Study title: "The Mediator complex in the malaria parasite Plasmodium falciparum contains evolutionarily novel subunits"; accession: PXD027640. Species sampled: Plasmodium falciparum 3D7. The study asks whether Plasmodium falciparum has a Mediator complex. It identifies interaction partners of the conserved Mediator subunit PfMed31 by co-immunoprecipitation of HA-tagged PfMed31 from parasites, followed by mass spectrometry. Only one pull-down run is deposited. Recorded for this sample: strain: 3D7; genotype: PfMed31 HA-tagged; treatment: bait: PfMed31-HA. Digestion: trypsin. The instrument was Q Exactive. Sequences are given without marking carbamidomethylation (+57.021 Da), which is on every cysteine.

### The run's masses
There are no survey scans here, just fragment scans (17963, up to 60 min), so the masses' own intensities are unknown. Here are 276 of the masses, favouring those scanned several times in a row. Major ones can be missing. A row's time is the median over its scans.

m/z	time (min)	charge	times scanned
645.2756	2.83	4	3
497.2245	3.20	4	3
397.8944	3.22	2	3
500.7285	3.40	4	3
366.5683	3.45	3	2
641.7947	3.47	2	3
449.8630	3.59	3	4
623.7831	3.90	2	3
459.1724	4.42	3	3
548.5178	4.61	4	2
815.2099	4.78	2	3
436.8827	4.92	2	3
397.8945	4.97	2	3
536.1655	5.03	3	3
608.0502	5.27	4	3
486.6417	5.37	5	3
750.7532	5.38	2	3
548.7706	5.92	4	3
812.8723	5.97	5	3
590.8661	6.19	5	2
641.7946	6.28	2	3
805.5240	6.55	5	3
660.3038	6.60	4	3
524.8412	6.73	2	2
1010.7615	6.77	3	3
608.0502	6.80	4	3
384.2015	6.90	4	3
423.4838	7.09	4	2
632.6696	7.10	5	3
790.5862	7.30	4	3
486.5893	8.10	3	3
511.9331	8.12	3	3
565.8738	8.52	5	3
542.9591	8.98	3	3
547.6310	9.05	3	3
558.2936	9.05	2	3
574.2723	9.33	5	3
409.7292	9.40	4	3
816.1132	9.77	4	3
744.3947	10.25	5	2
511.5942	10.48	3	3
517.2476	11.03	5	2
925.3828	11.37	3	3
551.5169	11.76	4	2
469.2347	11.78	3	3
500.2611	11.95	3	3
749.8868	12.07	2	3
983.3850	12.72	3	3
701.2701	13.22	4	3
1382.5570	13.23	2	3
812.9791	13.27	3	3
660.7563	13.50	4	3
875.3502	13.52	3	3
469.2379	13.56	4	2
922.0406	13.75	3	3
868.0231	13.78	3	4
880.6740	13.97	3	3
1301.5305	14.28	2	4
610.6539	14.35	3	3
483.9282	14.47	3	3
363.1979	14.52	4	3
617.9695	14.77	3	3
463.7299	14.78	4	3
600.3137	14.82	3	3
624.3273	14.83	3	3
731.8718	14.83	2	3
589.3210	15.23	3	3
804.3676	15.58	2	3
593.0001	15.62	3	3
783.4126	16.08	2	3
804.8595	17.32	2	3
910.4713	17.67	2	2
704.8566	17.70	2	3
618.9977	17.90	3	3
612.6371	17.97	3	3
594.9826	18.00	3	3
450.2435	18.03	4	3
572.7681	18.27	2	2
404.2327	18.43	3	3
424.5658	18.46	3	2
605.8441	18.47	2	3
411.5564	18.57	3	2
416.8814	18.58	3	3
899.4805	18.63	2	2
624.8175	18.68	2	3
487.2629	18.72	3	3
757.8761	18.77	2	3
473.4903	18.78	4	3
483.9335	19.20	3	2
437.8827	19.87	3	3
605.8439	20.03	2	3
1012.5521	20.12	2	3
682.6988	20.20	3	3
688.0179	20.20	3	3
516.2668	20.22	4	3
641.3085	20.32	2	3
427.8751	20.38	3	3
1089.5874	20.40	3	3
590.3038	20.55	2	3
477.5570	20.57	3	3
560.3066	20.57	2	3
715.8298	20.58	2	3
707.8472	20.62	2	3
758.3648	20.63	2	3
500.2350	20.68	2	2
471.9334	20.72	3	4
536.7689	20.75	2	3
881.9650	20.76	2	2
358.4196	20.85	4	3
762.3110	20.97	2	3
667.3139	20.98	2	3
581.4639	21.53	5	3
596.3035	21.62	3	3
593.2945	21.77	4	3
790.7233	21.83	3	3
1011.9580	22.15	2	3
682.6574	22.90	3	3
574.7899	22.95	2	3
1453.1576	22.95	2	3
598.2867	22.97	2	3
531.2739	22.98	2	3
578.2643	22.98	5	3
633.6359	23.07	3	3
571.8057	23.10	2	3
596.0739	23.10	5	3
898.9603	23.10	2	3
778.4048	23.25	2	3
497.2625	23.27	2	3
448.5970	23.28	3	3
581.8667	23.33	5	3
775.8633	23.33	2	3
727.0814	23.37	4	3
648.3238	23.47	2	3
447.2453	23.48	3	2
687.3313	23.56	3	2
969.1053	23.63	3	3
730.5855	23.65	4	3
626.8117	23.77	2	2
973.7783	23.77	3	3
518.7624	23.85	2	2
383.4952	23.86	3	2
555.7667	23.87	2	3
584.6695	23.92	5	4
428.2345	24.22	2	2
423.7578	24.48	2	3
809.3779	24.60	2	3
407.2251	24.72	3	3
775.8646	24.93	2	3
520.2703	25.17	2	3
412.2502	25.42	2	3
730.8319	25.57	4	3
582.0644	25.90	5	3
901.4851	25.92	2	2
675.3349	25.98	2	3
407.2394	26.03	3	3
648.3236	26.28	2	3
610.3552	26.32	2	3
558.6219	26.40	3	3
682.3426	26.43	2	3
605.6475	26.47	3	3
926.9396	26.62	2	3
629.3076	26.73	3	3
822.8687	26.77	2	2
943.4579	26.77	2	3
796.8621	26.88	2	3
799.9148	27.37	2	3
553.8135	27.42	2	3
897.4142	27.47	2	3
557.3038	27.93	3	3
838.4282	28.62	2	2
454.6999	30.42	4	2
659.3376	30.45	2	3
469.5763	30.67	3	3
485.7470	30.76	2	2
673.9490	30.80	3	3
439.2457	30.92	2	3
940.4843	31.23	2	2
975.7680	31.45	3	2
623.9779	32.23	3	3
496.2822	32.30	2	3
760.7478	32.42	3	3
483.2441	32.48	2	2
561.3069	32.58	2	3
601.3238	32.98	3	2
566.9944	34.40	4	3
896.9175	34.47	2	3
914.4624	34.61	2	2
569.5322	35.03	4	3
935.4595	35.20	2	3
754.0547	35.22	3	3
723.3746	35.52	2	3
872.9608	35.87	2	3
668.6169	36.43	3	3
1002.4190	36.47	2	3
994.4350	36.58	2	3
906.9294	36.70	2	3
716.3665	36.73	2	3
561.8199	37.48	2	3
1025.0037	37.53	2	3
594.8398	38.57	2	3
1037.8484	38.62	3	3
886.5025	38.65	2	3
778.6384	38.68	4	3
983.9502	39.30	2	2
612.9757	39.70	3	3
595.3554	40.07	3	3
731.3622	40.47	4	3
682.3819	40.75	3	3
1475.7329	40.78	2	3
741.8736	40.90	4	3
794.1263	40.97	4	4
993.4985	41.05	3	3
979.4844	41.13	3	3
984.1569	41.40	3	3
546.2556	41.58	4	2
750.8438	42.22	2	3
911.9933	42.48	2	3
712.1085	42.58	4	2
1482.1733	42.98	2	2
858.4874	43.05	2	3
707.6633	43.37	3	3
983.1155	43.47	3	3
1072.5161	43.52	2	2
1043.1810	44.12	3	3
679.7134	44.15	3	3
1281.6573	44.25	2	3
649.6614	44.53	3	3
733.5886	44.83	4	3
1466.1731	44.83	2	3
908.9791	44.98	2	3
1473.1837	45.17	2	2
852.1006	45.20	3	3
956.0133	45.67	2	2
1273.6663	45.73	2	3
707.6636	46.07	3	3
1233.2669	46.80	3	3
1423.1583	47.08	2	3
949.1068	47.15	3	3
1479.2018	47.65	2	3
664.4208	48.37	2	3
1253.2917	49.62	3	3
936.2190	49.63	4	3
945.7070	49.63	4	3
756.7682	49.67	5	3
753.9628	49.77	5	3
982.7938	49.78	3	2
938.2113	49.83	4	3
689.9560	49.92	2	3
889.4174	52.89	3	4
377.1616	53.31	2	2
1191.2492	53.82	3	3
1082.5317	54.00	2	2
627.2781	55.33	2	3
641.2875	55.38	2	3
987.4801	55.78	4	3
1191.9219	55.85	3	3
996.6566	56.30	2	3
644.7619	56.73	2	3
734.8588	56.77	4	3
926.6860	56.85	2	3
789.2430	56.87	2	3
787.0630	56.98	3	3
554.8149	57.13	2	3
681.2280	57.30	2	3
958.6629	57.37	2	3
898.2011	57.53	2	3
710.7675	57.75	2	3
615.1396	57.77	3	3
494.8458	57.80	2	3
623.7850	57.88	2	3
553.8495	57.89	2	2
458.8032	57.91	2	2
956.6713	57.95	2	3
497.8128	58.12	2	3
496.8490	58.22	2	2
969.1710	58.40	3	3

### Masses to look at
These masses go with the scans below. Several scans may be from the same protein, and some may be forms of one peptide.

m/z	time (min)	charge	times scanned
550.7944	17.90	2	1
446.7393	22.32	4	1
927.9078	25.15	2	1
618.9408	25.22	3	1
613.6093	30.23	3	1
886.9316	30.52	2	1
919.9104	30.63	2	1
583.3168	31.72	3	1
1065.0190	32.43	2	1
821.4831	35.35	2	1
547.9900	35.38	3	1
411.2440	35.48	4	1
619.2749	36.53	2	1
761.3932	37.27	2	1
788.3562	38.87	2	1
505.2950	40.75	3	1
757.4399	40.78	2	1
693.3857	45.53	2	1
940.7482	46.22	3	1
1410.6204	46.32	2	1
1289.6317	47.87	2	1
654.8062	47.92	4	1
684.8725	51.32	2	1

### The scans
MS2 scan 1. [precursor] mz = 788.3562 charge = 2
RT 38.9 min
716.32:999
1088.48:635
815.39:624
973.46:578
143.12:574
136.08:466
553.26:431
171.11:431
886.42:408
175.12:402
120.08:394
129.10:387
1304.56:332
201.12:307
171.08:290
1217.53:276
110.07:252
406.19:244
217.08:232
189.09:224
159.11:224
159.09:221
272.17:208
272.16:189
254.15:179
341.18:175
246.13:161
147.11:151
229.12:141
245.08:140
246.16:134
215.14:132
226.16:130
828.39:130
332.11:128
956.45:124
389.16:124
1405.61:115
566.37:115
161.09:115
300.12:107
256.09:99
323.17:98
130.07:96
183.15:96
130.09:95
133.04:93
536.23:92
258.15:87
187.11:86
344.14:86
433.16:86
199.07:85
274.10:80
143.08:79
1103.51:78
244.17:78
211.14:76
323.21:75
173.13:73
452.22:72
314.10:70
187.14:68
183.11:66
Best match: DLDEFQTYYEPR
Posterior probability: 90%
Runners-up: none found
Source protein: DnaJ protein, putative (PF3D7_1473200, Q8IKA6)
Annotated peaks:
120.08 imm(F)
136.08 imm(Y)
175.12 y1
201.12 a2
229.12 b2
272.17 y2
344.14 b3
406.19 y6-NH3++
828.39 y6
956.45 y7
1103.51 y8

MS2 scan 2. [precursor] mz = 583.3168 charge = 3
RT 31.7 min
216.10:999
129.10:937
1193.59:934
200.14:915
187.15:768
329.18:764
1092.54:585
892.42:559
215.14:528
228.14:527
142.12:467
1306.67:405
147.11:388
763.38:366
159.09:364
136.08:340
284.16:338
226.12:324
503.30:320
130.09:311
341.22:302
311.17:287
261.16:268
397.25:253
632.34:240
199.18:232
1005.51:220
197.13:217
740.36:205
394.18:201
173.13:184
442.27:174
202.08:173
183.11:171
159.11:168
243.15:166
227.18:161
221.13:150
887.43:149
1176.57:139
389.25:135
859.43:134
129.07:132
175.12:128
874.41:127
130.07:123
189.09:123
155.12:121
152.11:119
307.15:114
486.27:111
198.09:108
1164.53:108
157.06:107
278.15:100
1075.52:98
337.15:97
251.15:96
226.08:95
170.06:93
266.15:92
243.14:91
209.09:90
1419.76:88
Best match: ITNLLTSIEMENKNK
Posterior probability: 90%
Runners-up: none found
Source protein: DnaJ protein, putative (PF3D7_1473200, Q8IKA6)
Annotated peaks:
129.10 y1-H2O
130.09 y1-NH3
147.11 y1
187.15 a2
189.09 int TS
197.13 b2-H2O
198.09 int TN-H2O
199.18 int LL-CO
200.14 int NL-CO
215.14 b2
216.10 int TN
227.18 int LL
228.14 int NL
243.14 int IE
243.15 y2-H2O
261.16 y2
311.17 b3-H2O
329.18 b3
341.22 int NLL
389.25 y3
442.27 b4
486.27 y4-NH3
503.30 y4
632.34 y5
763.38 y6
874.41 y7-H2O
892.42 y7
1005.51 y8
1075.52 y9-NH3
1092.54 y9
1176.57 y10-NH3
1193.59 y10
1306.67 y11
1419.76 y12

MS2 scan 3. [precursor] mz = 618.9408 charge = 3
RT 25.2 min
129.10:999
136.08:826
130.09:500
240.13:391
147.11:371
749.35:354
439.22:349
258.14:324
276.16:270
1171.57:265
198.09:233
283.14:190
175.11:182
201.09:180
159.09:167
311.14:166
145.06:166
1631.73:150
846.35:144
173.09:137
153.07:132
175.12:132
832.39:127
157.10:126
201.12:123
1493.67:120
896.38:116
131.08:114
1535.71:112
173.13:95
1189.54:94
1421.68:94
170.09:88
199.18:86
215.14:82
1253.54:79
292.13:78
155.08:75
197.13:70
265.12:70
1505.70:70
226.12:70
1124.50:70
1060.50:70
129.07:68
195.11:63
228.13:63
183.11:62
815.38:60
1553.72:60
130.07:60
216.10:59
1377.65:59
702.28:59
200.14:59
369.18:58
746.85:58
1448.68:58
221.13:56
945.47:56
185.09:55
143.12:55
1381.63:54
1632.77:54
Best match: GSAEEKEDLM[Oxidation]YFYEK
Posterior probability: 99%
Runners-up: none found
Source protein: DnaJ protein, putative (PF3D7_1473200, Q8IKA6)
Annotated peaks:
129.10 y1-H2O
130.09 y1-NH3
136.08 imm(Y)
145.06 b2
147.11 y1
173.09 int AE-CO
198.09 b3-H2O
201.09 int AE
216.10 b3
258.14 y2-H2O
276.16 y2
283.14 int YF-CO
311.14 int YF
439.22 y3
749.35 y5
832.39 y6-CH4SO
846.35 b8
896.38 y6
945.47 y7-CH4SO
1060.50 y8-CH4SO
1124.50 y8
1189.54 y9-CH4SO
1253.54 y9
1381.63 y10

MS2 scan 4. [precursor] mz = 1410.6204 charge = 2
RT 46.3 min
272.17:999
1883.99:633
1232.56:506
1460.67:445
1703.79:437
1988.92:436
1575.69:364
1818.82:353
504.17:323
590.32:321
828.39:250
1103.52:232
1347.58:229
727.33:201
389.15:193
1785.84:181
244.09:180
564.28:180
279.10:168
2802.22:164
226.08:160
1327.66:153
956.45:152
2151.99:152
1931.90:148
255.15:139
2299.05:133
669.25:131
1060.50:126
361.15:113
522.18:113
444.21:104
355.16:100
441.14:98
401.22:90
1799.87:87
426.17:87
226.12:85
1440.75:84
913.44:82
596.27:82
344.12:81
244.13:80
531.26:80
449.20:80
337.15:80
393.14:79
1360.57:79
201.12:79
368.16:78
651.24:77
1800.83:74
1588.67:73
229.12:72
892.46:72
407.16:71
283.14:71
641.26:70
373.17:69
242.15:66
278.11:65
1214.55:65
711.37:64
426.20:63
Against scan 1, this peptide measures about 1244.53 Da heavier. The peaks in common include scan 1's y2, y6, y7 and y8. Moved by the same mass: scan 1's b3 to 1588.67 (b13 here).
Best match: ENYDFYGLDKDLDEFQTYYEPR
Posterior probability: 99%
Runners-up: none found
Source protein: DnaJ protein, putative (PF3D7_1473200, Q8IKA6)
Annotated peaks:
201.12 int LD-CO
226.08 b2-H2O
229.12 int LD
244.09 b2
244.13 int DK
255.15 y2-NH3
272.17 y2
278.11 int NY
279.10 int YD
368.16 int FYG
389.15 b3-H2O
393.14 int NYD
401.22 y3
407.16 b3
426.17 int YDF
449.20 int YGLD
504.17 b4-H2O
522.18 b4
564.28 y4
641.26 a5
651.24 b5-H2O
669.25 b5
727.33 y5
828.39 y6
956.45 y7
1103.52 y8
1214.55 y9-H2O
1232.56 y9
1347.58 y10
1360.57 b11
1460.67 y11
1575.69 y12
1588.67 b13
1703.79 y13
1818.82 y14
1931.90 y15
1988.92 y16
2151.99 y17
2299.05 y18

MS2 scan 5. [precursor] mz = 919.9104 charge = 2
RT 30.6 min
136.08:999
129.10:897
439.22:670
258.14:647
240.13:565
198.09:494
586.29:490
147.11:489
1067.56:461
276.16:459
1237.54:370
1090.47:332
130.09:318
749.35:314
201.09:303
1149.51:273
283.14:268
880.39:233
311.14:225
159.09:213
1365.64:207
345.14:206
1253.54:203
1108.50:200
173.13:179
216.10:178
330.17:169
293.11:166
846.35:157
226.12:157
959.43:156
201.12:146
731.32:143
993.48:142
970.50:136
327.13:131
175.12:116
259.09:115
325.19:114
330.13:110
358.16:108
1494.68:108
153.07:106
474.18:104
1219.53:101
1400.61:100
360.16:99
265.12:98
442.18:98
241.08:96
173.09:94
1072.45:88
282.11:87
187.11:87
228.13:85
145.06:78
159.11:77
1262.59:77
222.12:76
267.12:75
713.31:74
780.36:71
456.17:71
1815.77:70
Against scan 3, the neutral mass is about 15.99 Da lighter. Shared peaks include that scan's b2, b3, b8, y1, y2, y3 and y5. Moved by the same mass: scan 3's y6 to 880.39, y8 to 1108.50, y9 to 1237.54, y10 to 1365.64.
Best match: GSAEEKEDLMYFYEK
Posterior probability: 99%
Runners-up: none found
Source protein: DnaJ protein, putative (PF3D7_1473200, Q8IKA6)
Annotated peaks:
129.10 y1-H2O
130.09 y1-NH3
136.08 imm(Y)
145.06 b2
147.11 y1
173.09 int AE-CO
198.09 b3-H2O
201.09 int AE
216.10 b3
241.08 int EE-H2O
258.14 y2-H2O
259.09 int EE
265.12 int YE-CO
276.16 y2
283.14 int YF-CO
293.11 int YE
311.14 int YF
327.13 b4-H2O
330.13 int AEE
345.14 b4
358.16 int EDL
360.16 int DLM
439.22 y3
442.18 int MYF
456.17 b5-H2O
474.18 b5
586.29 y4
713.31 b7-H2O
731.32 b7
749.35 y5
846.35 b8
880.39 y6
959.43 b9
993.48 y7
1072.45 b10-H2O
1090.47 b10
1108.50 y8
1219.53 y9-H2O
1237.54 y9
1253.54 b11
1365.64 y10
1400.61 b12
1494.68 y11

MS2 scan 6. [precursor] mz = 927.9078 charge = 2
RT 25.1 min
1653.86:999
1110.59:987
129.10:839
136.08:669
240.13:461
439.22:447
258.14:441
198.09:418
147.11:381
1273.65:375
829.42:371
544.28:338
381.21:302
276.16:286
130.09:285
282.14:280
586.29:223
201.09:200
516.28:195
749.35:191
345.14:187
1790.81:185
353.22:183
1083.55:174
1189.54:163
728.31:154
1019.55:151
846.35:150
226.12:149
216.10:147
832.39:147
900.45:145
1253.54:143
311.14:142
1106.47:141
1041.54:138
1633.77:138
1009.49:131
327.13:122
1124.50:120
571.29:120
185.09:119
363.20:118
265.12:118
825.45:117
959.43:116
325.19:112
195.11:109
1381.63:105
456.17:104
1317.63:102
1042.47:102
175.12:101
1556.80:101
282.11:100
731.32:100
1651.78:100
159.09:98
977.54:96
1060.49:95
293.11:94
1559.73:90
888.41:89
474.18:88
Same neutral mass as scan 3, in a different charge state and at about the same time. Shared peaks include scan 3's b8, y1, y2, y3, y5, y8, y9 and y10.
Best match: GSAEEKEDLM[Oxidation]YFYEK
Posterior probability: 99%
Runners-up: none found
Source protein: DnaJ protein, putative (PF3D7_1473200, Q8IKA6)
Annotated peaks:
129.10 y1-H2O
130.09 y1-NH3
136.08 imm(Y)
147.11 y1
198.09 b3-H2O
216.10 b3
258.14 y2-H2O
276.16 y2
327.13 b4-H2O
345.14 b4
439.22 y3
456.17 b5-H2O
474.18 b5
586.29 y4
731.32 b7
749.35 y5
832.39 y6-CH4SO
846.35 b8
959.43 b9
1042.47 b10-CH4SO
1060.49 y8-CH4SO
1106.47 b10
1124.50 y8
1189.54 y9-CH4SO
1253.54 y9
1317.63 y10-CH4SO
1381.63 y10

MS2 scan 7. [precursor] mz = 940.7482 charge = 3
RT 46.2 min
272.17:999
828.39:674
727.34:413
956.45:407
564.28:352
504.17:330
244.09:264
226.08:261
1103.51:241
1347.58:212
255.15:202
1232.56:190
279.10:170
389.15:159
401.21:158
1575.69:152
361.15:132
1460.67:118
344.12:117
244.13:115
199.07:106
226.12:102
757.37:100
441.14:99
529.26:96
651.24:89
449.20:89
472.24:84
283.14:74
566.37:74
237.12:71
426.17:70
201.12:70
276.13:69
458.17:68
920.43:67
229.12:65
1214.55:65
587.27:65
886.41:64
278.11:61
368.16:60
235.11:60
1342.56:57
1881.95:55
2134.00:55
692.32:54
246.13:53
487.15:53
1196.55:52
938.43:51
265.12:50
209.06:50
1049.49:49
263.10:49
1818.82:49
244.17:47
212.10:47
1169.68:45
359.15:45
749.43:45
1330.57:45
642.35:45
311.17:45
Same neutral mass as scan 4, in a different charge state and at about the same time. The peaks in common include scan 4's y6, y7, y8, y9, y10, y11, y12 and y14.
Best match: ENYDFYGLDKDLDEFQTYYEPR
Posterior probability: 99%
Runners-up: none found
Source protein: DnaJ protein, putative (PF3D7_1473200, Q8IKA6)
Annotated peaks:
201.12 int LD-CO
226.08 b2-H2O
229.12 int LD
235.11 int DF-CO
237.12 int TY-CO
244.09 b2
244.13 int DK
255.15 y2-NH3
263.10 int DF
265.12 int TY
272.17 y2
276.13 int FQ
278.11 int NY
279.10 int YD
359.15 int DKD
368.16 int FYG
389.15 b3-H2O
401.21 y3
426.17 int YDF
449.20 int YGLD
472.24 int LDKD
504.17 b4-H2O
564.28 y4
651.24 b5-H2O
727.34 y5
828.39 y6
956.45 y7
1103.51 y8
1214.55 y9-H2O
1232.56 y9
1330.57 y10-NH3
1342.56 b11-H2O
1347.58 y10
1460.67 y11
1575.69 y12
1818.82 y14

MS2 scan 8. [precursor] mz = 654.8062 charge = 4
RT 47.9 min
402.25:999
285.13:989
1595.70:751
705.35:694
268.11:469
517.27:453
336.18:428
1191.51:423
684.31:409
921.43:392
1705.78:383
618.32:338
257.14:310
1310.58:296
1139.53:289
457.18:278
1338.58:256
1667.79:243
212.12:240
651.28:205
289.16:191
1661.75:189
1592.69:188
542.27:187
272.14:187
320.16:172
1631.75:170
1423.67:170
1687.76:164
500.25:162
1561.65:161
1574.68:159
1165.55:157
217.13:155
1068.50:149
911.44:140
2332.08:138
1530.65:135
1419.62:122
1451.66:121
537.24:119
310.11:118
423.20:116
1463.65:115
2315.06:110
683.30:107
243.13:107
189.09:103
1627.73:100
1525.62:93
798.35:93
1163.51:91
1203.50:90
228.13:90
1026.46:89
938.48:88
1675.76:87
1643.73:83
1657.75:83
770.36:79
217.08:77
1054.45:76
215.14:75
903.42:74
Best match: FHGDLNNILEFIPFSESTDLNR with a calcium ion in place of two protons (+37.947 Da) (unlocalised)
Posterior probability: 90%
Runners-up: none found
Source protein: DnaJ protein, putative (PF3D7_1473200, Q8IKA6)
Annotated peaks:
189.09 int ST
217.08 int SE
228.13 int LN
257.14 a2
272.14 y2-NH3
285.13 b2
289.16 y2
310.11 int HGD
402.25 y3
423.20 int HGDL
457.18 b4
500.25 y4-NH3
517.27 y4
618.32 y5
684.31 b6
705.35 y6
770.36 a7
798.35 b7
903.42 y8-H2O
911.44 b8
921.43 y8
1068.50 y9
1163.51 a10
1165.55 y10
1191.51 b10
1310.58 a11
1338.58 b11
1423.67 a12
1451.66 b12
1574.68 y13-H2O
1592.69 y13
1687.76 y14-H2O
1705.78 y14
2315.06 y20-NH3
2332.08 y20

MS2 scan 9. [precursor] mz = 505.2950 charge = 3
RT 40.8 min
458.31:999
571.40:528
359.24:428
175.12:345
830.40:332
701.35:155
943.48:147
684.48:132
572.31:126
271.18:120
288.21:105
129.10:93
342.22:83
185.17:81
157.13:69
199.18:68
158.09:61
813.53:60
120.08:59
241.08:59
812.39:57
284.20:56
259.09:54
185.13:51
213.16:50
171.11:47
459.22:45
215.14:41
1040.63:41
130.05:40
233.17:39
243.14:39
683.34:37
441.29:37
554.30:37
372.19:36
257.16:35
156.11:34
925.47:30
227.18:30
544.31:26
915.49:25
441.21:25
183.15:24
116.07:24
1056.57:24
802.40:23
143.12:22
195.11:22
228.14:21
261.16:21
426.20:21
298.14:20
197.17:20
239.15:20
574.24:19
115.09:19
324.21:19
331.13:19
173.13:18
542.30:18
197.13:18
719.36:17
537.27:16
Best match: KQDSLEELIVAIR
Posterior probability: 90%
Runners-up: none found
Source protein: DnaJ protein, putative (PF3D7_1473200, Q8IKA6)
Annotated peaks:
120.08 b2-H2O++
143.12 int VA-CO
157.13 int AI-CO
158.09 y1-NH3
171.11 int VA
175.12 y1
185.13 int AI
185.17 int IV-CO
199.18 int LI-CO
213.16 int IV
215.14 int LE-CO
227.18 int LI
239.15 b2-H2O
241.08 int EE-H2O
243.14 int LE
257.16 b2
259.09 int EE
271.18 y2-NH3
284.20 int IVA
288.21 y2
331.13 int QDS
342.22 y3-NH3
359.24 y3
372.19 b3
441.21 b4-H2O
441.29 y4-NH3
458.31 y4
459.22 b4
544.31 a5
554.30 b5-H2O
571.40 y5
572.31 b5
683.34 b6-H2O
684.48 y6
701.35 b6
802.40 a7
812.39 b7-H2O
813.53 y7
830.40 b7
915.49 a8
925.47 b8-H2O
943.48 b8
1056.57 b9

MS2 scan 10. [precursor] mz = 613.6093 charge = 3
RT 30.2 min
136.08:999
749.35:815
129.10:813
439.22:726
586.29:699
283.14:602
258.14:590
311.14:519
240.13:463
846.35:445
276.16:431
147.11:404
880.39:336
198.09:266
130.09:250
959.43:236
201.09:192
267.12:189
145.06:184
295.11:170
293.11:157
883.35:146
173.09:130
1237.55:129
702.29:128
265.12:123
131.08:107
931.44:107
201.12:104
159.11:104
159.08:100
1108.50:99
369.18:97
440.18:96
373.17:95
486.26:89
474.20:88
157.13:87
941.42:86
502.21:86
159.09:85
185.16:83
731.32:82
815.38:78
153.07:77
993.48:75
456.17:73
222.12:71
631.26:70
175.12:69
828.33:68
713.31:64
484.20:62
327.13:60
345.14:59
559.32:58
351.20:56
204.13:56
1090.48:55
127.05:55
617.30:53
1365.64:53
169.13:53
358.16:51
Same neutral mass as scan 5, in a different charge state and at about the same time. Shared peaks include scan 5's y3, y4, y5, y6, y7, y8, y9 and y10.
Best match: GSAEEKEDLMYFYEK
Posterior probability: 99%
Runners-up: none found
Source protein: DnaJ protein, putative (PF3D7_1473200, Q8IKA6)
Annotated peaks:
127.05 b2-H2O
129.10 y1-H2O
130.09 y1-NH3
131.08 int SA-CO
136.08 imm(Y)
145.06 b2
147.11 y1
159.08 int SA
173.09 int AE-CO
198.09 b3-H2O
201.09 int AE
258.14 y2-H2O
265.12 int YE-CO
267.12 int MY-CO
276.16 y2
283.14 int YF-CO
293.11 int YE
295.11 int MY
311.14 int YF
327.13 b4-H2O
345.14 b4
358.16 int EDL
373.17 int KED
439.22 y3
440.18 int FYE
456.17 b5-H2O
474.20 int YFY
486.26 int KEDL
502.21 int EKED
586.29 y4
713.31 b7-H2O
731.32 b7
749.35 y5
828.33 b8-H2O
846.35 b8
880.39 y6
931.44 a9
941.42 b9-H2O
959.43 b9
993.48 y7
1090.48 b10
1108.50 y8
1237.55 y9
1365.64 y10

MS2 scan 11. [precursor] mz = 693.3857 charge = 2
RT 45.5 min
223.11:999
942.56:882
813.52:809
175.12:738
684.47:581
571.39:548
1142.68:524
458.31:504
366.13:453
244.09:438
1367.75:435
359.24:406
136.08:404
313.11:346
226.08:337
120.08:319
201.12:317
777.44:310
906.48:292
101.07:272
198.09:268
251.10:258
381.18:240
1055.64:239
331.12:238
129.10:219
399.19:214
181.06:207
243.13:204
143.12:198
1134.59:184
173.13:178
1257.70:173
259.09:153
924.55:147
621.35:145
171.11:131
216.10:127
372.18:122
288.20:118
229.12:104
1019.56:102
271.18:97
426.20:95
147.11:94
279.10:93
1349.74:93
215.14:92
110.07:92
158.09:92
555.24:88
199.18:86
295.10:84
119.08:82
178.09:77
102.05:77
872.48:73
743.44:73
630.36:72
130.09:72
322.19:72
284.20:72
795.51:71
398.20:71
Relative to scan 9, this peptide measures about 128.11 Da lighter. Shared peaks include scan 9's y1, y2, y3, y4, y5, y6 and y7. Moved by the same mass: scan 9's b4 to 331.12 (b3 here).
Best match: QDSLEELIVAIR
Posterior probability: 99%
Runners-up: none found
Source protein: DnaJ protein, putative (PF3D7_1473200, Q8IKA6)
Annotated peaks:
101.07 a1
102.05 imm(E)
158.09 y1-NH3
173.13 int SL-CO
175.12 y1
201.12 int SL
215.14 int LE-CO
216.10 a2
226.08 b2-H2O
243.13 int LE
244.09 b2
259.09 int EE
271.18 y2-NH3
288.20 y2
313.11 b3-H2O
331.12 b3
359.24 y3
372.18 int LEE
426.20 b4-H2O
458.31 y4
555.24 b5-H2O
571.39 y5
684.47 y6
795.51 y7-H2O
813.52 y7
924.55 y8-H2O
942.56 y8
1055.64 y9
1142.68 y10
1257.70 y11
Likely also present: GILDLEIINEVR (2+), giving b2 171.11, b3 284.20, y5 630.36, y6 743.44, y7 872.48

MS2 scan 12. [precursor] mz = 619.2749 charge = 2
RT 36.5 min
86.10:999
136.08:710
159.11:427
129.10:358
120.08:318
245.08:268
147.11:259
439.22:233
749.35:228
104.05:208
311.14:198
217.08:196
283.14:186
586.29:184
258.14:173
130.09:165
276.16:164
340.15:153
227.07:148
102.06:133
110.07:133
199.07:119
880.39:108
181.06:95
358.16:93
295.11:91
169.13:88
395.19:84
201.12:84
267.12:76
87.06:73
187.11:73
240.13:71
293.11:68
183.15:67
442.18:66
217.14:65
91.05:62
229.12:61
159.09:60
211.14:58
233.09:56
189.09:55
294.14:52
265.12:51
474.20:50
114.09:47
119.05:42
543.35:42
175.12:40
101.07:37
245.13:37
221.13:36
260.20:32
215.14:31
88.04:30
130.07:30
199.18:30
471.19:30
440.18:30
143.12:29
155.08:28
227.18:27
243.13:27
Against scan 10, this peptide measures about 601.27 Da lighter. Shared peaks include scan 10's y1, y2, y3, y4, y5 and y6. Shifted by that mass: that scan's b8 to 245.08 (b2 here), b9 to 358.16 (b3 here).
Best match: EDLMYFYEK
Posterior probability: 99%
Runners-up: none found
Source protein: DnaJ protein, putative (PF3D7_1473200, Q8IKA6)
Annotated peaks:
86.10 imm(L/I)
88.04 imm(D)
102.06 a1
104.05 imm(M)
120.08 imm(F)
129.10 y1-H2O
130.09 y1-NH3
136.08 imm(Y)
147.11 y1
201.12 int DL-CO
217.08 a2
217.14 int LM-CO
227.07 b2-H2O
229.12 int DL
245.08 b2
245.13 int LM
258.14 y2-H2O
265.12 int YE-CO
267.12 int MY-CO
276.16 y2
283.14 int YF-CO
293.11 int YE
295.11 int MY
311.14 int YF
340.15 b3-H2O
358.16 b3
439.22 y3
440.18 int FYE
442.18 int MYF
471.19 b4-H2O
474.20 int YFY
586.29 y4
749.35 y5
880.39 y6

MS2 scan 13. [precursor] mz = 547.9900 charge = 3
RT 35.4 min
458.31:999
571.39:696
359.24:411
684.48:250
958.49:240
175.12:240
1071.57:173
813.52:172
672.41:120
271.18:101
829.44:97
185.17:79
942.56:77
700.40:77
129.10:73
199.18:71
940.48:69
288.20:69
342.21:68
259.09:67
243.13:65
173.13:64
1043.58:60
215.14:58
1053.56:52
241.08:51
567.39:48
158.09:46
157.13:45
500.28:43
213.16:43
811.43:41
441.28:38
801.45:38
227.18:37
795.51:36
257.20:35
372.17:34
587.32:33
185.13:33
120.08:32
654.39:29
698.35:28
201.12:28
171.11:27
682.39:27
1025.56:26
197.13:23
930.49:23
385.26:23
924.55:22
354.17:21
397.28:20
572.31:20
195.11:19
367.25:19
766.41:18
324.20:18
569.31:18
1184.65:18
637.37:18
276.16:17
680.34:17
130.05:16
Against scan 9, this peptide measures about 128.09 Da heavier. Recurring here: that scan's y1, y2, y3, y4, y5, y6 and y7. Shifted by that mass: scan 9's b2 to 385.26 (b3 here), b3 to 500.28 (b4 here), b4 to 587.32 (b5 here), b5 to 700.40 (b6 here), b6 to 829.44 (b7 here).
Best match: KKQDSLEELIVAIR
Posterior probability: 99%
Runners-up: none found
Source protein: DnaJ protein, putative (PF3D7_1473200, Q8IKA6)
Annotated peaks:
129.10 b2++
157.13 int AI-CO
158.09 y1-NH3
171.11 int VA
173.13 int SL-CO
175.12 y1
185.13 int AI
185.17 int IV-CO
199.18 int LI-CO
201.12 int SL
213.16 int IV
215.14 int LE-CO
227.18 int LI
241.08 int EE-H2O
243.13 int LE
257.20 b2
259.09 int EE
271.18 y2-NH3
288.20 y2
342.21 y3-NH3
354.17 int LEE-H2O
359.24 y3
367.25 b3-H2O
372.17 int LEE
385.26 b3
397.28 int LIVA
441.28 y4-NH3
458.31 y4
500.28 b4
569.31 b5-H2O
571.39 y5
587.32 b5
672.41 a6
682.39 b6-H2O
684.48 y6
700.40 b6
795.51 y7-H2O
801.45 a7
811.43 b7-H2O
813.52 y7
829.44 b7
924.55 y8-H2O
930.49 a8
940.48 b8-H2O
942.56 y8
958.49 b8
1043.58 a9
1053.56 b9-H2O
1071.57 b9
1184.65 b10

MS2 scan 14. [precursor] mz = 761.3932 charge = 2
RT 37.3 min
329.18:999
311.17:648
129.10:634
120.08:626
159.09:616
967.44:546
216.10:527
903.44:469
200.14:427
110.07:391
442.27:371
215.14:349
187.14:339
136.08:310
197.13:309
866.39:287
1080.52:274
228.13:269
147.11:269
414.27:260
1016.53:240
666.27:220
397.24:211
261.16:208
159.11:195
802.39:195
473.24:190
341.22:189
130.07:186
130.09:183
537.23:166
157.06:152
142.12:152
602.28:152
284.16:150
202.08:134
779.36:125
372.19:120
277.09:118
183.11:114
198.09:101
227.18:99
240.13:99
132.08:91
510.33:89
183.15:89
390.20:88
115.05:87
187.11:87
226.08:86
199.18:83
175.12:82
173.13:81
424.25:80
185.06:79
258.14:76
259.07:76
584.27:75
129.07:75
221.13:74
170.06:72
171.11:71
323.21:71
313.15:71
Against scan 2, the neutral mass is about 226.16 Da lighter. The peaks in common include scan 2's b2, b3, b4, y1 and y2. Shifted by that mass: scan 2's y6 to 537.23 (y4 here), y7 to 666.27 (y5 here), y8 to 779.36 (y6 here), y9 to 866.39 (y7 here), y10 to 967.44 (y8 here).
Best match: ITNLLTSIEM[Oxidation]ENK
Posterior probability: 99%
Runners-up: none found
Source protein: DnaJ protein, putative (PF3D7_1473200, Q8IKA6)
Annotated peaks:
129.10 y1-H2O
130.09 y1-NH3
147.11 y1
187.14 a2
197.13 b2-H2O
215.14 b2
261.16 y2
311.17 b3-H2O
329.18 b3
341.22 int NLL
372.19 y3-H2O
390.20 y3
414.27 a4
424.25 b4-H2O
442.27 b4
473.24 y4-CH4SO
537.23 y4
602.28 y5-CH4SO
666.27 y5
779.36 y6
802.39 y7-CH4SO
866.39 y7
903.44 y8-CH4SO
967.44 y8
1016.53 y9-CH4SO
1080.52 y9

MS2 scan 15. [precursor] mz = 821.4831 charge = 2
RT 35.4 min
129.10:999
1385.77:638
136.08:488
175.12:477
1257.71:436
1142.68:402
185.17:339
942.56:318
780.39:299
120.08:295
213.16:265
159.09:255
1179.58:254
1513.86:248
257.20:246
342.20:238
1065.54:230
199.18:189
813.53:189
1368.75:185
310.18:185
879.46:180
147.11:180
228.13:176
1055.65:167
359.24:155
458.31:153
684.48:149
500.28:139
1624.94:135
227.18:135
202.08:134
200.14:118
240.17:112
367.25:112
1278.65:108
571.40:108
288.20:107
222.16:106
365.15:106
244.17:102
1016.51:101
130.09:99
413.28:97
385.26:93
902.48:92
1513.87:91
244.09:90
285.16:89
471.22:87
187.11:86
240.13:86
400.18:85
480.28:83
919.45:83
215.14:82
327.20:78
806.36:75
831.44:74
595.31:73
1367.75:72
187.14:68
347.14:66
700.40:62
Same neutral mass as scan 13, at another charge and at about the same time. Recurring here: that scan's b6, y1, y2, y3, y4, y5, y6 and y8.
Best match: KKQDSLEELIVAIR
Posterior probability: 99%
Runners-up: none found
Source protein: DnaJ protein, putative (PF3D7_1473200, Q8IKA6)
Annotated peaks:
175.12 y1
240.17 b2-NH3
257.20 b2
288.20 y2
359.24 y3
367.25 b3-H2O
385.26 b3
458.31 y4
500.28 b4
571.40 y5
684.48 y6
700.40 b6
942.56 y8
1055.65 y9
1142.68 y10
1257.71 y11
1367.75 y12-H2O
1368.75 y12-NH3
1385.77 y12
1513.86 y13
Likely also present: VLNSYWVGQDAVYK (2+), giving y1 147.11, b2 213.16, y2 310.18, b3 327.20, y4 480.28, y5 595.31, y7 780.39, y8 879.46, y9 1065.54

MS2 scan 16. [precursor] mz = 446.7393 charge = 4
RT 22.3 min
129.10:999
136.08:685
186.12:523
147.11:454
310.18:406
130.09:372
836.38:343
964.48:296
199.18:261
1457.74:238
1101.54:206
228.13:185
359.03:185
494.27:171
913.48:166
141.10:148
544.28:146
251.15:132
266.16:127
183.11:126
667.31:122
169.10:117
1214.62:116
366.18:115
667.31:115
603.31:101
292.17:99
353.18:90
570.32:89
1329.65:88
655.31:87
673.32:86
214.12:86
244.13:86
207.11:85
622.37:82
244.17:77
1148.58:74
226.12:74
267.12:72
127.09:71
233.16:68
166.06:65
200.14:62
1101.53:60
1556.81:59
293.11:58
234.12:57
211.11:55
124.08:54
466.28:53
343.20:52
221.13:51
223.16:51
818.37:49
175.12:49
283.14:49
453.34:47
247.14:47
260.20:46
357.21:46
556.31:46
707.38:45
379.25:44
Best match: INVKDIHKYESFYK
Posterior probability: 99%
Runners-up: none found
Source protein: DnaJ protein, putative (PF3D7_1473200, Q8IKA6)
Annotated peaks:
129.10 y1-H2O
130.09 y1-NH3
136.08 imm(Y)
147.11 y1
186.12 int NV-CO
200.14 a2
211.11 b2-NH3
214.12 int NV
223.16 int IH-CO
228.13 b2
244.13 int KD
251.15 int IH
266.16 int HK
292.17 y2-H2O
293.11 int YE
310.18 y2
343.20 int VKD
357.21 int KDI
366.18 int DIH
379.25 int IHK
494.27 int KDIH
544.28 y4
556.31 b9++
570.32 b5
655.31 y5-H2O
673.32 y5
818.37 y6-H2O
836.38 y6
964.48 y7
1101.54 y8
1214.62 y9
1329.65 y10
1457.74 y11
1556.81 y12

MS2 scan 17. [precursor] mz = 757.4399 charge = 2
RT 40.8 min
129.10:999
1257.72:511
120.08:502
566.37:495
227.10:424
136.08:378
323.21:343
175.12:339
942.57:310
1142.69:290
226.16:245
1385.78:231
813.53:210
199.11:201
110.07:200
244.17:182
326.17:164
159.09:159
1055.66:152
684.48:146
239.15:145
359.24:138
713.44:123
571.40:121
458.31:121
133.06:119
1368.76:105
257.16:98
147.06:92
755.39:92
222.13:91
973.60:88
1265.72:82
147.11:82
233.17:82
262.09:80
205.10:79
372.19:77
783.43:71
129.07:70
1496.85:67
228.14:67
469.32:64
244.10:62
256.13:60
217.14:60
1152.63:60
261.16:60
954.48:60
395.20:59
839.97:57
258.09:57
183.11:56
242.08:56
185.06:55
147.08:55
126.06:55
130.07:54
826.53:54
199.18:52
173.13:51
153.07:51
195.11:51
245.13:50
Same neutral mass as scan 9, in a different charge state and at about the same time. Shared peaks include that scan's b2, b3, y1, y3, y4, y5, y6 and y7.
Best match: KQDSLEELIVAIR
Posterior probability: 90%
Runners-up: none found
Source protein: DnaJ protein, putative (PF3D7_1473200, Q8IKA6)
Annotated peaks:
175.12 y1
239.15 b2-H2O
257.16 b2
359.24 y3
372.19 b3
458.31 y4
571.40 y5
684.48 y6
813.53 y7
942.57 y8
1055.66 y9
1142.69 y10
1257.72 y11
1368.76 y12-NH3
1385.78 y12

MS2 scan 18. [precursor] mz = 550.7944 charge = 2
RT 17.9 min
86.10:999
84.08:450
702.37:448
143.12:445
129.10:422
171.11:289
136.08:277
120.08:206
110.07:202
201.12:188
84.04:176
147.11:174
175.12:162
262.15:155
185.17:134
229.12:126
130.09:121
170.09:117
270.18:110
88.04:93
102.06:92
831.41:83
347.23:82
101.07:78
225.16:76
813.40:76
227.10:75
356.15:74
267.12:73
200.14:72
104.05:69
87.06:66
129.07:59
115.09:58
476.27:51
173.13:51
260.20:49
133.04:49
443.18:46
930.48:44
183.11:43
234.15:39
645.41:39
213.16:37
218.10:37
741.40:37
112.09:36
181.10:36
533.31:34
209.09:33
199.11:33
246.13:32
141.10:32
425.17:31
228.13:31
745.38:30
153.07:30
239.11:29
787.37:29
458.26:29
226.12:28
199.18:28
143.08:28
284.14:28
Best match: GLVEPEESLK
Posterior probability: 99%
Runners-up: none found
Source protein: Uncharacterized protein (PF3D7_1323600, Q8IE81)
Annotated peaks:
84.04 imm(E-H2O)
84.08 imm(K-NH3)
86.10 imm(L/I)
102.06 imm(E)
129.10 y1-H2O
130.09 y1-NH3
143.12 a2
147.11 y1
171.11 b2
173.13 int SL-CO
183.11 int SL-H2O
185.17 int LV-CO
199.11 int EP-CO
201.12 int SL
209.09 int EP-H2O
213.16 int LV
227.10 int EP
229.12 int VE
260.20 y2
270.18 b3
347.23 y3
356.15 int EPE
443.18 int PEES
458.26 y4-H2O
476.27 y4
702.37 y6
813.40 y7-H2O
831.41 y7
930.48 y8

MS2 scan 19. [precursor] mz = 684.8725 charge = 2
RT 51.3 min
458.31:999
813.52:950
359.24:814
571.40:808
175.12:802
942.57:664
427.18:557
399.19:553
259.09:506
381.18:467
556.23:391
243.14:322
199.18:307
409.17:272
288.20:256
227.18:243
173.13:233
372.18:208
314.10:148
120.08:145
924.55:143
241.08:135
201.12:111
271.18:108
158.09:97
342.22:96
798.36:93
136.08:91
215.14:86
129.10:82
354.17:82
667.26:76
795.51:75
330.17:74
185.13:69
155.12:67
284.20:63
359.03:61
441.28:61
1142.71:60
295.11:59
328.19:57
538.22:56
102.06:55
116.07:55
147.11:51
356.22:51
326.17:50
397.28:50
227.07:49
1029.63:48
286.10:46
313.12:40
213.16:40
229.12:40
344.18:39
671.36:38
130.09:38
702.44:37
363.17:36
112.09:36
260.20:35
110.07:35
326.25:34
Against scan 11, the neutral mass is about 17.03 Da lighter. The peaks in common include scan 11's y1, y2, y3, y4, y5, y7 and y8. Moved by the same mass: that scan's b2 to 227.07, b3 to 314.10.
Best match: [Gln->pyro-Glu]-QDSLEELIVAIR
Posterior probability: 99%
Runners-up: none found
Source protein: DnaJ protein, putative (PF3D7_1473200, Q8IKA6)
Annotated peaks:
102.06 imm(E)
112.09 imm(R-NH3)
158.09 y1-NH3
173.13 int SL-CO
175.12 y1
185.13 int AI
199.18 int LI-CO
201.12 int SL
213.16 int IV
215.14 int LE-CO
227.07 b2
227.18 int LI
241.08 int EE-H2O
243.14 int LE
259.09 int EE
271.18 y2-NH3
284.20 int IVA
286.10 a3
288.20 y2
314.10 b3
326.25 int LIV
330.17 int SLE
342.22 y3-NH3
354.17 int LEE-H2O
356.22 int ELI
359.24 y3
372.18 int LEE
397.28 int LIVA
399.19 a4
409.17 b4-H2O
427.18 b4
441.28 y4-NH3
458.31 y4
538.22 b5-H2O
556.23 b5
571.40 y5
667.26 b6-H2O
795.51 y7-H2O
798.36 b7
813.52 y7
924.55 y8-H2O
942.57 y8

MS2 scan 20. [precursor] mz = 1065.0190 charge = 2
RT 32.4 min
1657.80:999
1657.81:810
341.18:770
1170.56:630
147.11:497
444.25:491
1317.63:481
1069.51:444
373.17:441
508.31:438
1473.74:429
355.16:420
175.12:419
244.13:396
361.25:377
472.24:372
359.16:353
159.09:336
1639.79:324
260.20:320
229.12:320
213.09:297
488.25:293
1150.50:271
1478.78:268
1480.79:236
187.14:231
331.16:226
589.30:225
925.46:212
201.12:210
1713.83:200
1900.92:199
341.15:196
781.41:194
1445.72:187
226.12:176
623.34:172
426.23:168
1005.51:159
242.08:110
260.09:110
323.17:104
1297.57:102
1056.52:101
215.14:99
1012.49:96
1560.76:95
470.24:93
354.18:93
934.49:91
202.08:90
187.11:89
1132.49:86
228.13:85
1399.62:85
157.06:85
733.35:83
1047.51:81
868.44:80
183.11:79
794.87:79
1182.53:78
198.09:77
Best match: none found

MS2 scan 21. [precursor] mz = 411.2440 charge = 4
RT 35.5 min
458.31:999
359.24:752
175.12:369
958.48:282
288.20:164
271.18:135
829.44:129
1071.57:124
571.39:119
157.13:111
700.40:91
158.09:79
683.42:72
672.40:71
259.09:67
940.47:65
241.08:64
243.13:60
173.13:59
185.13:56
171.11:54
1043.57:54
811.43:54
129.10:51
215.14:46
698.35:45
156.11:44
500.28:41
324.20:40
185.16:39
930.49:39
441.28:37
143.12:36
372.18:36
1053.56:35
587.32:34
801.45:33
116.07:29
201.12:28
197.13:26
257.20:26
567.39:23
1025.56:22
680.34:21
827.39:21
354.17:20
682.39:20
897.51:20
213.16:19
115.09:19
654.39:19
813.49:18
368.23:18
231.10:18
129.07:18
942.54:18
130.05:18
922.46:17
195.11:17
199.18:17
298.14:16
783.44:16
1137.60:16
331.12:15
Same neutral mass as scan 13, at another charge and at about the same time. The peaks in common include scan 13's b7, b8, b9, y1, y2, y3, y4 and y5.
Best match: KKQDSLEELIVAIR
Posterior probability: 99%
Runners-up: none found
Source protein: DnaJ protein, putative (PF3D7_1473200, Q8IKA6)
Annotated peaks:
129.10 b2++
143.12 int VA-CO
157.13 int AI-CO
158.09 y1-NH3
171.11 int VA
173.13 int SL-CO
175.12 y1
185.13 int AI
185.16 int IV-CO
201.12 int SL
213.16 int IV
215.14 int LE-CO
231.10 int EE-CO
241.08 int EE-H2O
243.13 int LE
257.20 b2
259.09 int EE
271.18 y2-NH3
288.20 y2
331.12 int QDS
354.17 int LEE-H2O
359.24 y3
368.23 b3-NH3
372.18 int LEE
441.28 y4-NH3
458.31 y4
500.28 b4
571.39 y5
587.32 b5
672.40 a6
682.39 b6-H2O
700.40 b6
801.45 a7
811.43 b7-H2O
829.44 b7
930.49 a8
940.47 b8-H2O
958.48 b8
1043.57 a9
1053.56 b9-H2O
1071.57 b9

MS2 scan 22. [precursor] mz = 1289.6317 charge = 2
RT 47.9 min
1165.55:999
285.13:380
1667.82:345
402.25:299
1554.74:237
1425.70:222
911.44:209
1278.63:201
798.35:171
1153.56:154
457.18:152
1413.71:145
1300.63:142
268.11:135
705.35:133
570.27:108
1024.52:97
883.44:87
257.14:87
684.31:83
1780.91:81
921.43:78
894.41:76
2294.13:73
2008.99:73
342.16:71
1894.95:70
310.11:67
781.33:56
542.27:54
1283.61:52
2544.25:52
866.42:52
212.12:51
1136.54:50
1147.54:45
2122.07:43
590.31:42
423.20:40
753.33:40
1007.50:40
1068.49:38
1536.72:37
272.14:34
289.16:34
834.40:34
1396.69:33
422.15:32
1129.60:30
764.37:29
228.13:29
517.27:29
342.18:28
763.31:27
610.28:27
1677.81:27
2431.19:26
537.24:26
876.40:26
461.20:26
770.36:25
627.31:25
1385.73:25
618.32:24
Against scan 8, the neutral mass is about 37.95 Da lighter. The peaks in common include scan 8's y2, y3, y4, y5, y6, y8, y9 and y10. Moved by the same mass: that scan's b10 to 1153.56, b11 to 1300.63, b12 to 1413.71, y13 to 1554.74, y14 to 1667.82.
Best match: FHGDLNNILEFIPFSESTDLNR
Posterior probability: 99%
Runners-up: none found
Source protein: DnaJ protein, putative (PF3D7_1473200, Q8IKA6)
Annotated peaks:
228.13 int LN
257.14 a2
272.14 y2-NH3
285.13 b2
289.16 y2
310.11 int HGD
342.16 b3
342.18 int LNN
402.25 y3
423.20 int HGDL
457.18 b4
461.20 int PFSE
517.27 y4
542.27 a5
570.27 b5
618.32 y5
684.31 b6
705.35 y6
770.36 a7
781.33 b7-NH3
798.35 b7
834.40 y7
883.44 a8
894.41 b8-NH3
911.44 b8
921.43 y8
1007.50 b9-NH3
1024.52 b9
1068.49 y9
1136.54 b10-NH3
1147.54 y10-H2O
1153.56 b10
1165.55 y10
1278.63 y11
1283.61 b11-NH3
1300.63 b11
1396.69 b12-NH3
1413.71 b12
1425.70 y12
1536.72 y13-H2O
1554.74 y13
1667.82 y14
1780.91 y15
1894.95 y16
2008.99 y17
2122.07 y18
2294.13 y20
2431.19 y21

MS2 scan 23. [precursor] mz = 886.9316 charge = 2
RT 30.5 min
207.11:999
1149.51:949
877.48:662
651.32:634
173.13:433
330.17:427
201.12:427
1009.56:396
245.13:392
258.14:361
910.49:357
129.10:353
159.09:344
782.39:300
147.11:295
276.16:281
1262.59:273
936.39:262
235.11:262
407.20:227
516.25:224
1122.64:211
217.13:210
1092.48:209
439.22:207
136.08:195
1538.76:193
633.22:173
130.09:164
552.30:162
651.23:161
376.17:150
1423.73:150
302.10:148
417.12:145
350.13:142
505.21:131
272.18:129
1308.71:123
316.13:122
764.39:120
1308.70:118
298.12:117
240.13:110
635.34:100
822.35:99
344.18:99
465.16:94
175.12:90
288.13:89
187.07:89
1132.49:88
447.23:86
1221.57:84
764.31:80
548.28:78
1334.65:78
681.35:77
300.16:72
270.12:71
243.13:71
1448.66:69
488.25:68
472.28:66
Best match: SFDDGEIVKTELYEK
Posterior probability: 99%
Runners-up: none found
Source protein: DnaJ protein, putative (PF3D7_1473200, Q8IKA6)
Annotated peaks:
129.10 y1-H2O
130.09 y1-NH3
136.08 imm(Y)
147.11 y1
187.07 int GE
207.11 a2
235.11 b2
243.13 int EI
258.14 y2-H2O
276.16 y2
300.16 int GEI
302.10 int DGE
344.18 int TEL
350.13 b3
417.12 int DDGE
439.22 y3
447.23 y7-NH3++
465.16 b4
472.28 int KTEL
552.30 y4
633.22 b6-H2O
651.23 b6
681.35 y5
764.31 b7
764.39 y6-H2O
782.39 y6
910.49 y7
1009.56 y8
1122.64 y9
1221.57 b11
1308.71 y11
1334.65 b12
1423.73 y12
1538.76 y13

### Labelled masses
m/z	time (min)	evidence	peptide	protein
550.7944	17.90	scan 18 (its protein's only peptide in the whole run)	GLVEPEESLK	Uncharacterized protein (Q8IE81) (rests on one peptide)
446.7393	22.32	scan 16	INVKDIHKYESFYK	DnaJ protein, putative (Q8IKA6)
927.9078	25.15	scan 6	GSAEEKEDLM[Oxidation]YFYEK	DnaJ protein, putative (Q8IKA6)
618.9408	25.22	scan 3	GSAEEKEDLM[Oxidation]YFYEK	DnaJ protein, putative (Q8IKA6)
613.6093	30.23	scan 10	GSAEEKEDLMYFYEK	DnaJ protein, putative (Q8IKA6)
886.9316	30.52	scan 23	SFDDGEIVKTELYEK	DnaJ protein, putative (Q8IKA6)
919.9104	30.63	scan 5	GSAEEKEDLMYFYEK	DnaJ protein, putative (Q8IKA6)
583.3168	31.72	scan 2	ITNLLTSIEMENKNK	DnaJ protein, putative (Q8IKA6)
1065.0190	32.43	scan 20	no label	-
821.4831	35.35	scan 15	KKQDSLEELIVAIR	DnaJ protein, putative (Q8IKA6)
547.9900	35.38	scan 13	KKQDSLEELIVAIR	DnaJ protein, putative (Q8IKA6)
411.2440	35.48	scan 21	KKQDSLEELIVAIR	DnaJ protein, putative (Q8IKA6)
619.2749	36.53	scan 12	EDLMYFYEK	DnaJ protein, putative (Q8IKA6)
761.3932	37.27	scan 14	ITNLLTSIEM[Oxidation]ENK	DnaJ protein, putative (Q8IKA6)
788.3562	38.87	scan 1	DLDEFQTYYEPR	DnaJ protein, putative (Q8IKA6)
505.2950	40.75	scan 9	KQDSLEELIVAIR	DnaJ protein, putative (Q8IKA6)
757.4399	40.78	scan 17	KQDSLEELIVAIR	DnaJ protein, putative (Q8IKA6)
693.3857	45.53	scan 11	QDSLEELIVAIR	DnaJ protein, putative (Q8IKA6)
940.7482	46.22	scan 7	ENYDFYGLDKDLDEFQTYYEPR	DnaJ protein, putative (Q8IKA6)
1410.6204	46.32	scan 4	ENYDFYGLDKDLDEFQTYYEPR	DnaJ protein, putative (Q8IKA6)
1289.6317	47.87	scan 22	FHGDLNNILEFIPFSESTDLNR	DnaJ protein, putative (Q8IKA6)
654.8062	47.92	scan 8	FHGDLNNILEFIPFSESTDLNR + a calcium ion in place of two protons (+37.947 Da) (site open)	DnaJ protein, putative (Q8IKA6)
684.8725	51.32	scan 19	[Gln->pyro-Glu]-QDSLEELIVAIR	DnaJ protein, putative (Q8IKA6)

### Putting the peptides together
- Scans 1, 2, 3, 4, 5, 6, 7, 8, 9, 10, 11, 12, 13, 14, 15, 16, 17, 19, 21, 22 and 23: 12 peptides of DnaJ protein, putative (PF3D7_1473200, Q8IKA6). These scans cover residues 248-269, 275-325, 333-347, 382-395 and 405-419 of its 454 residues.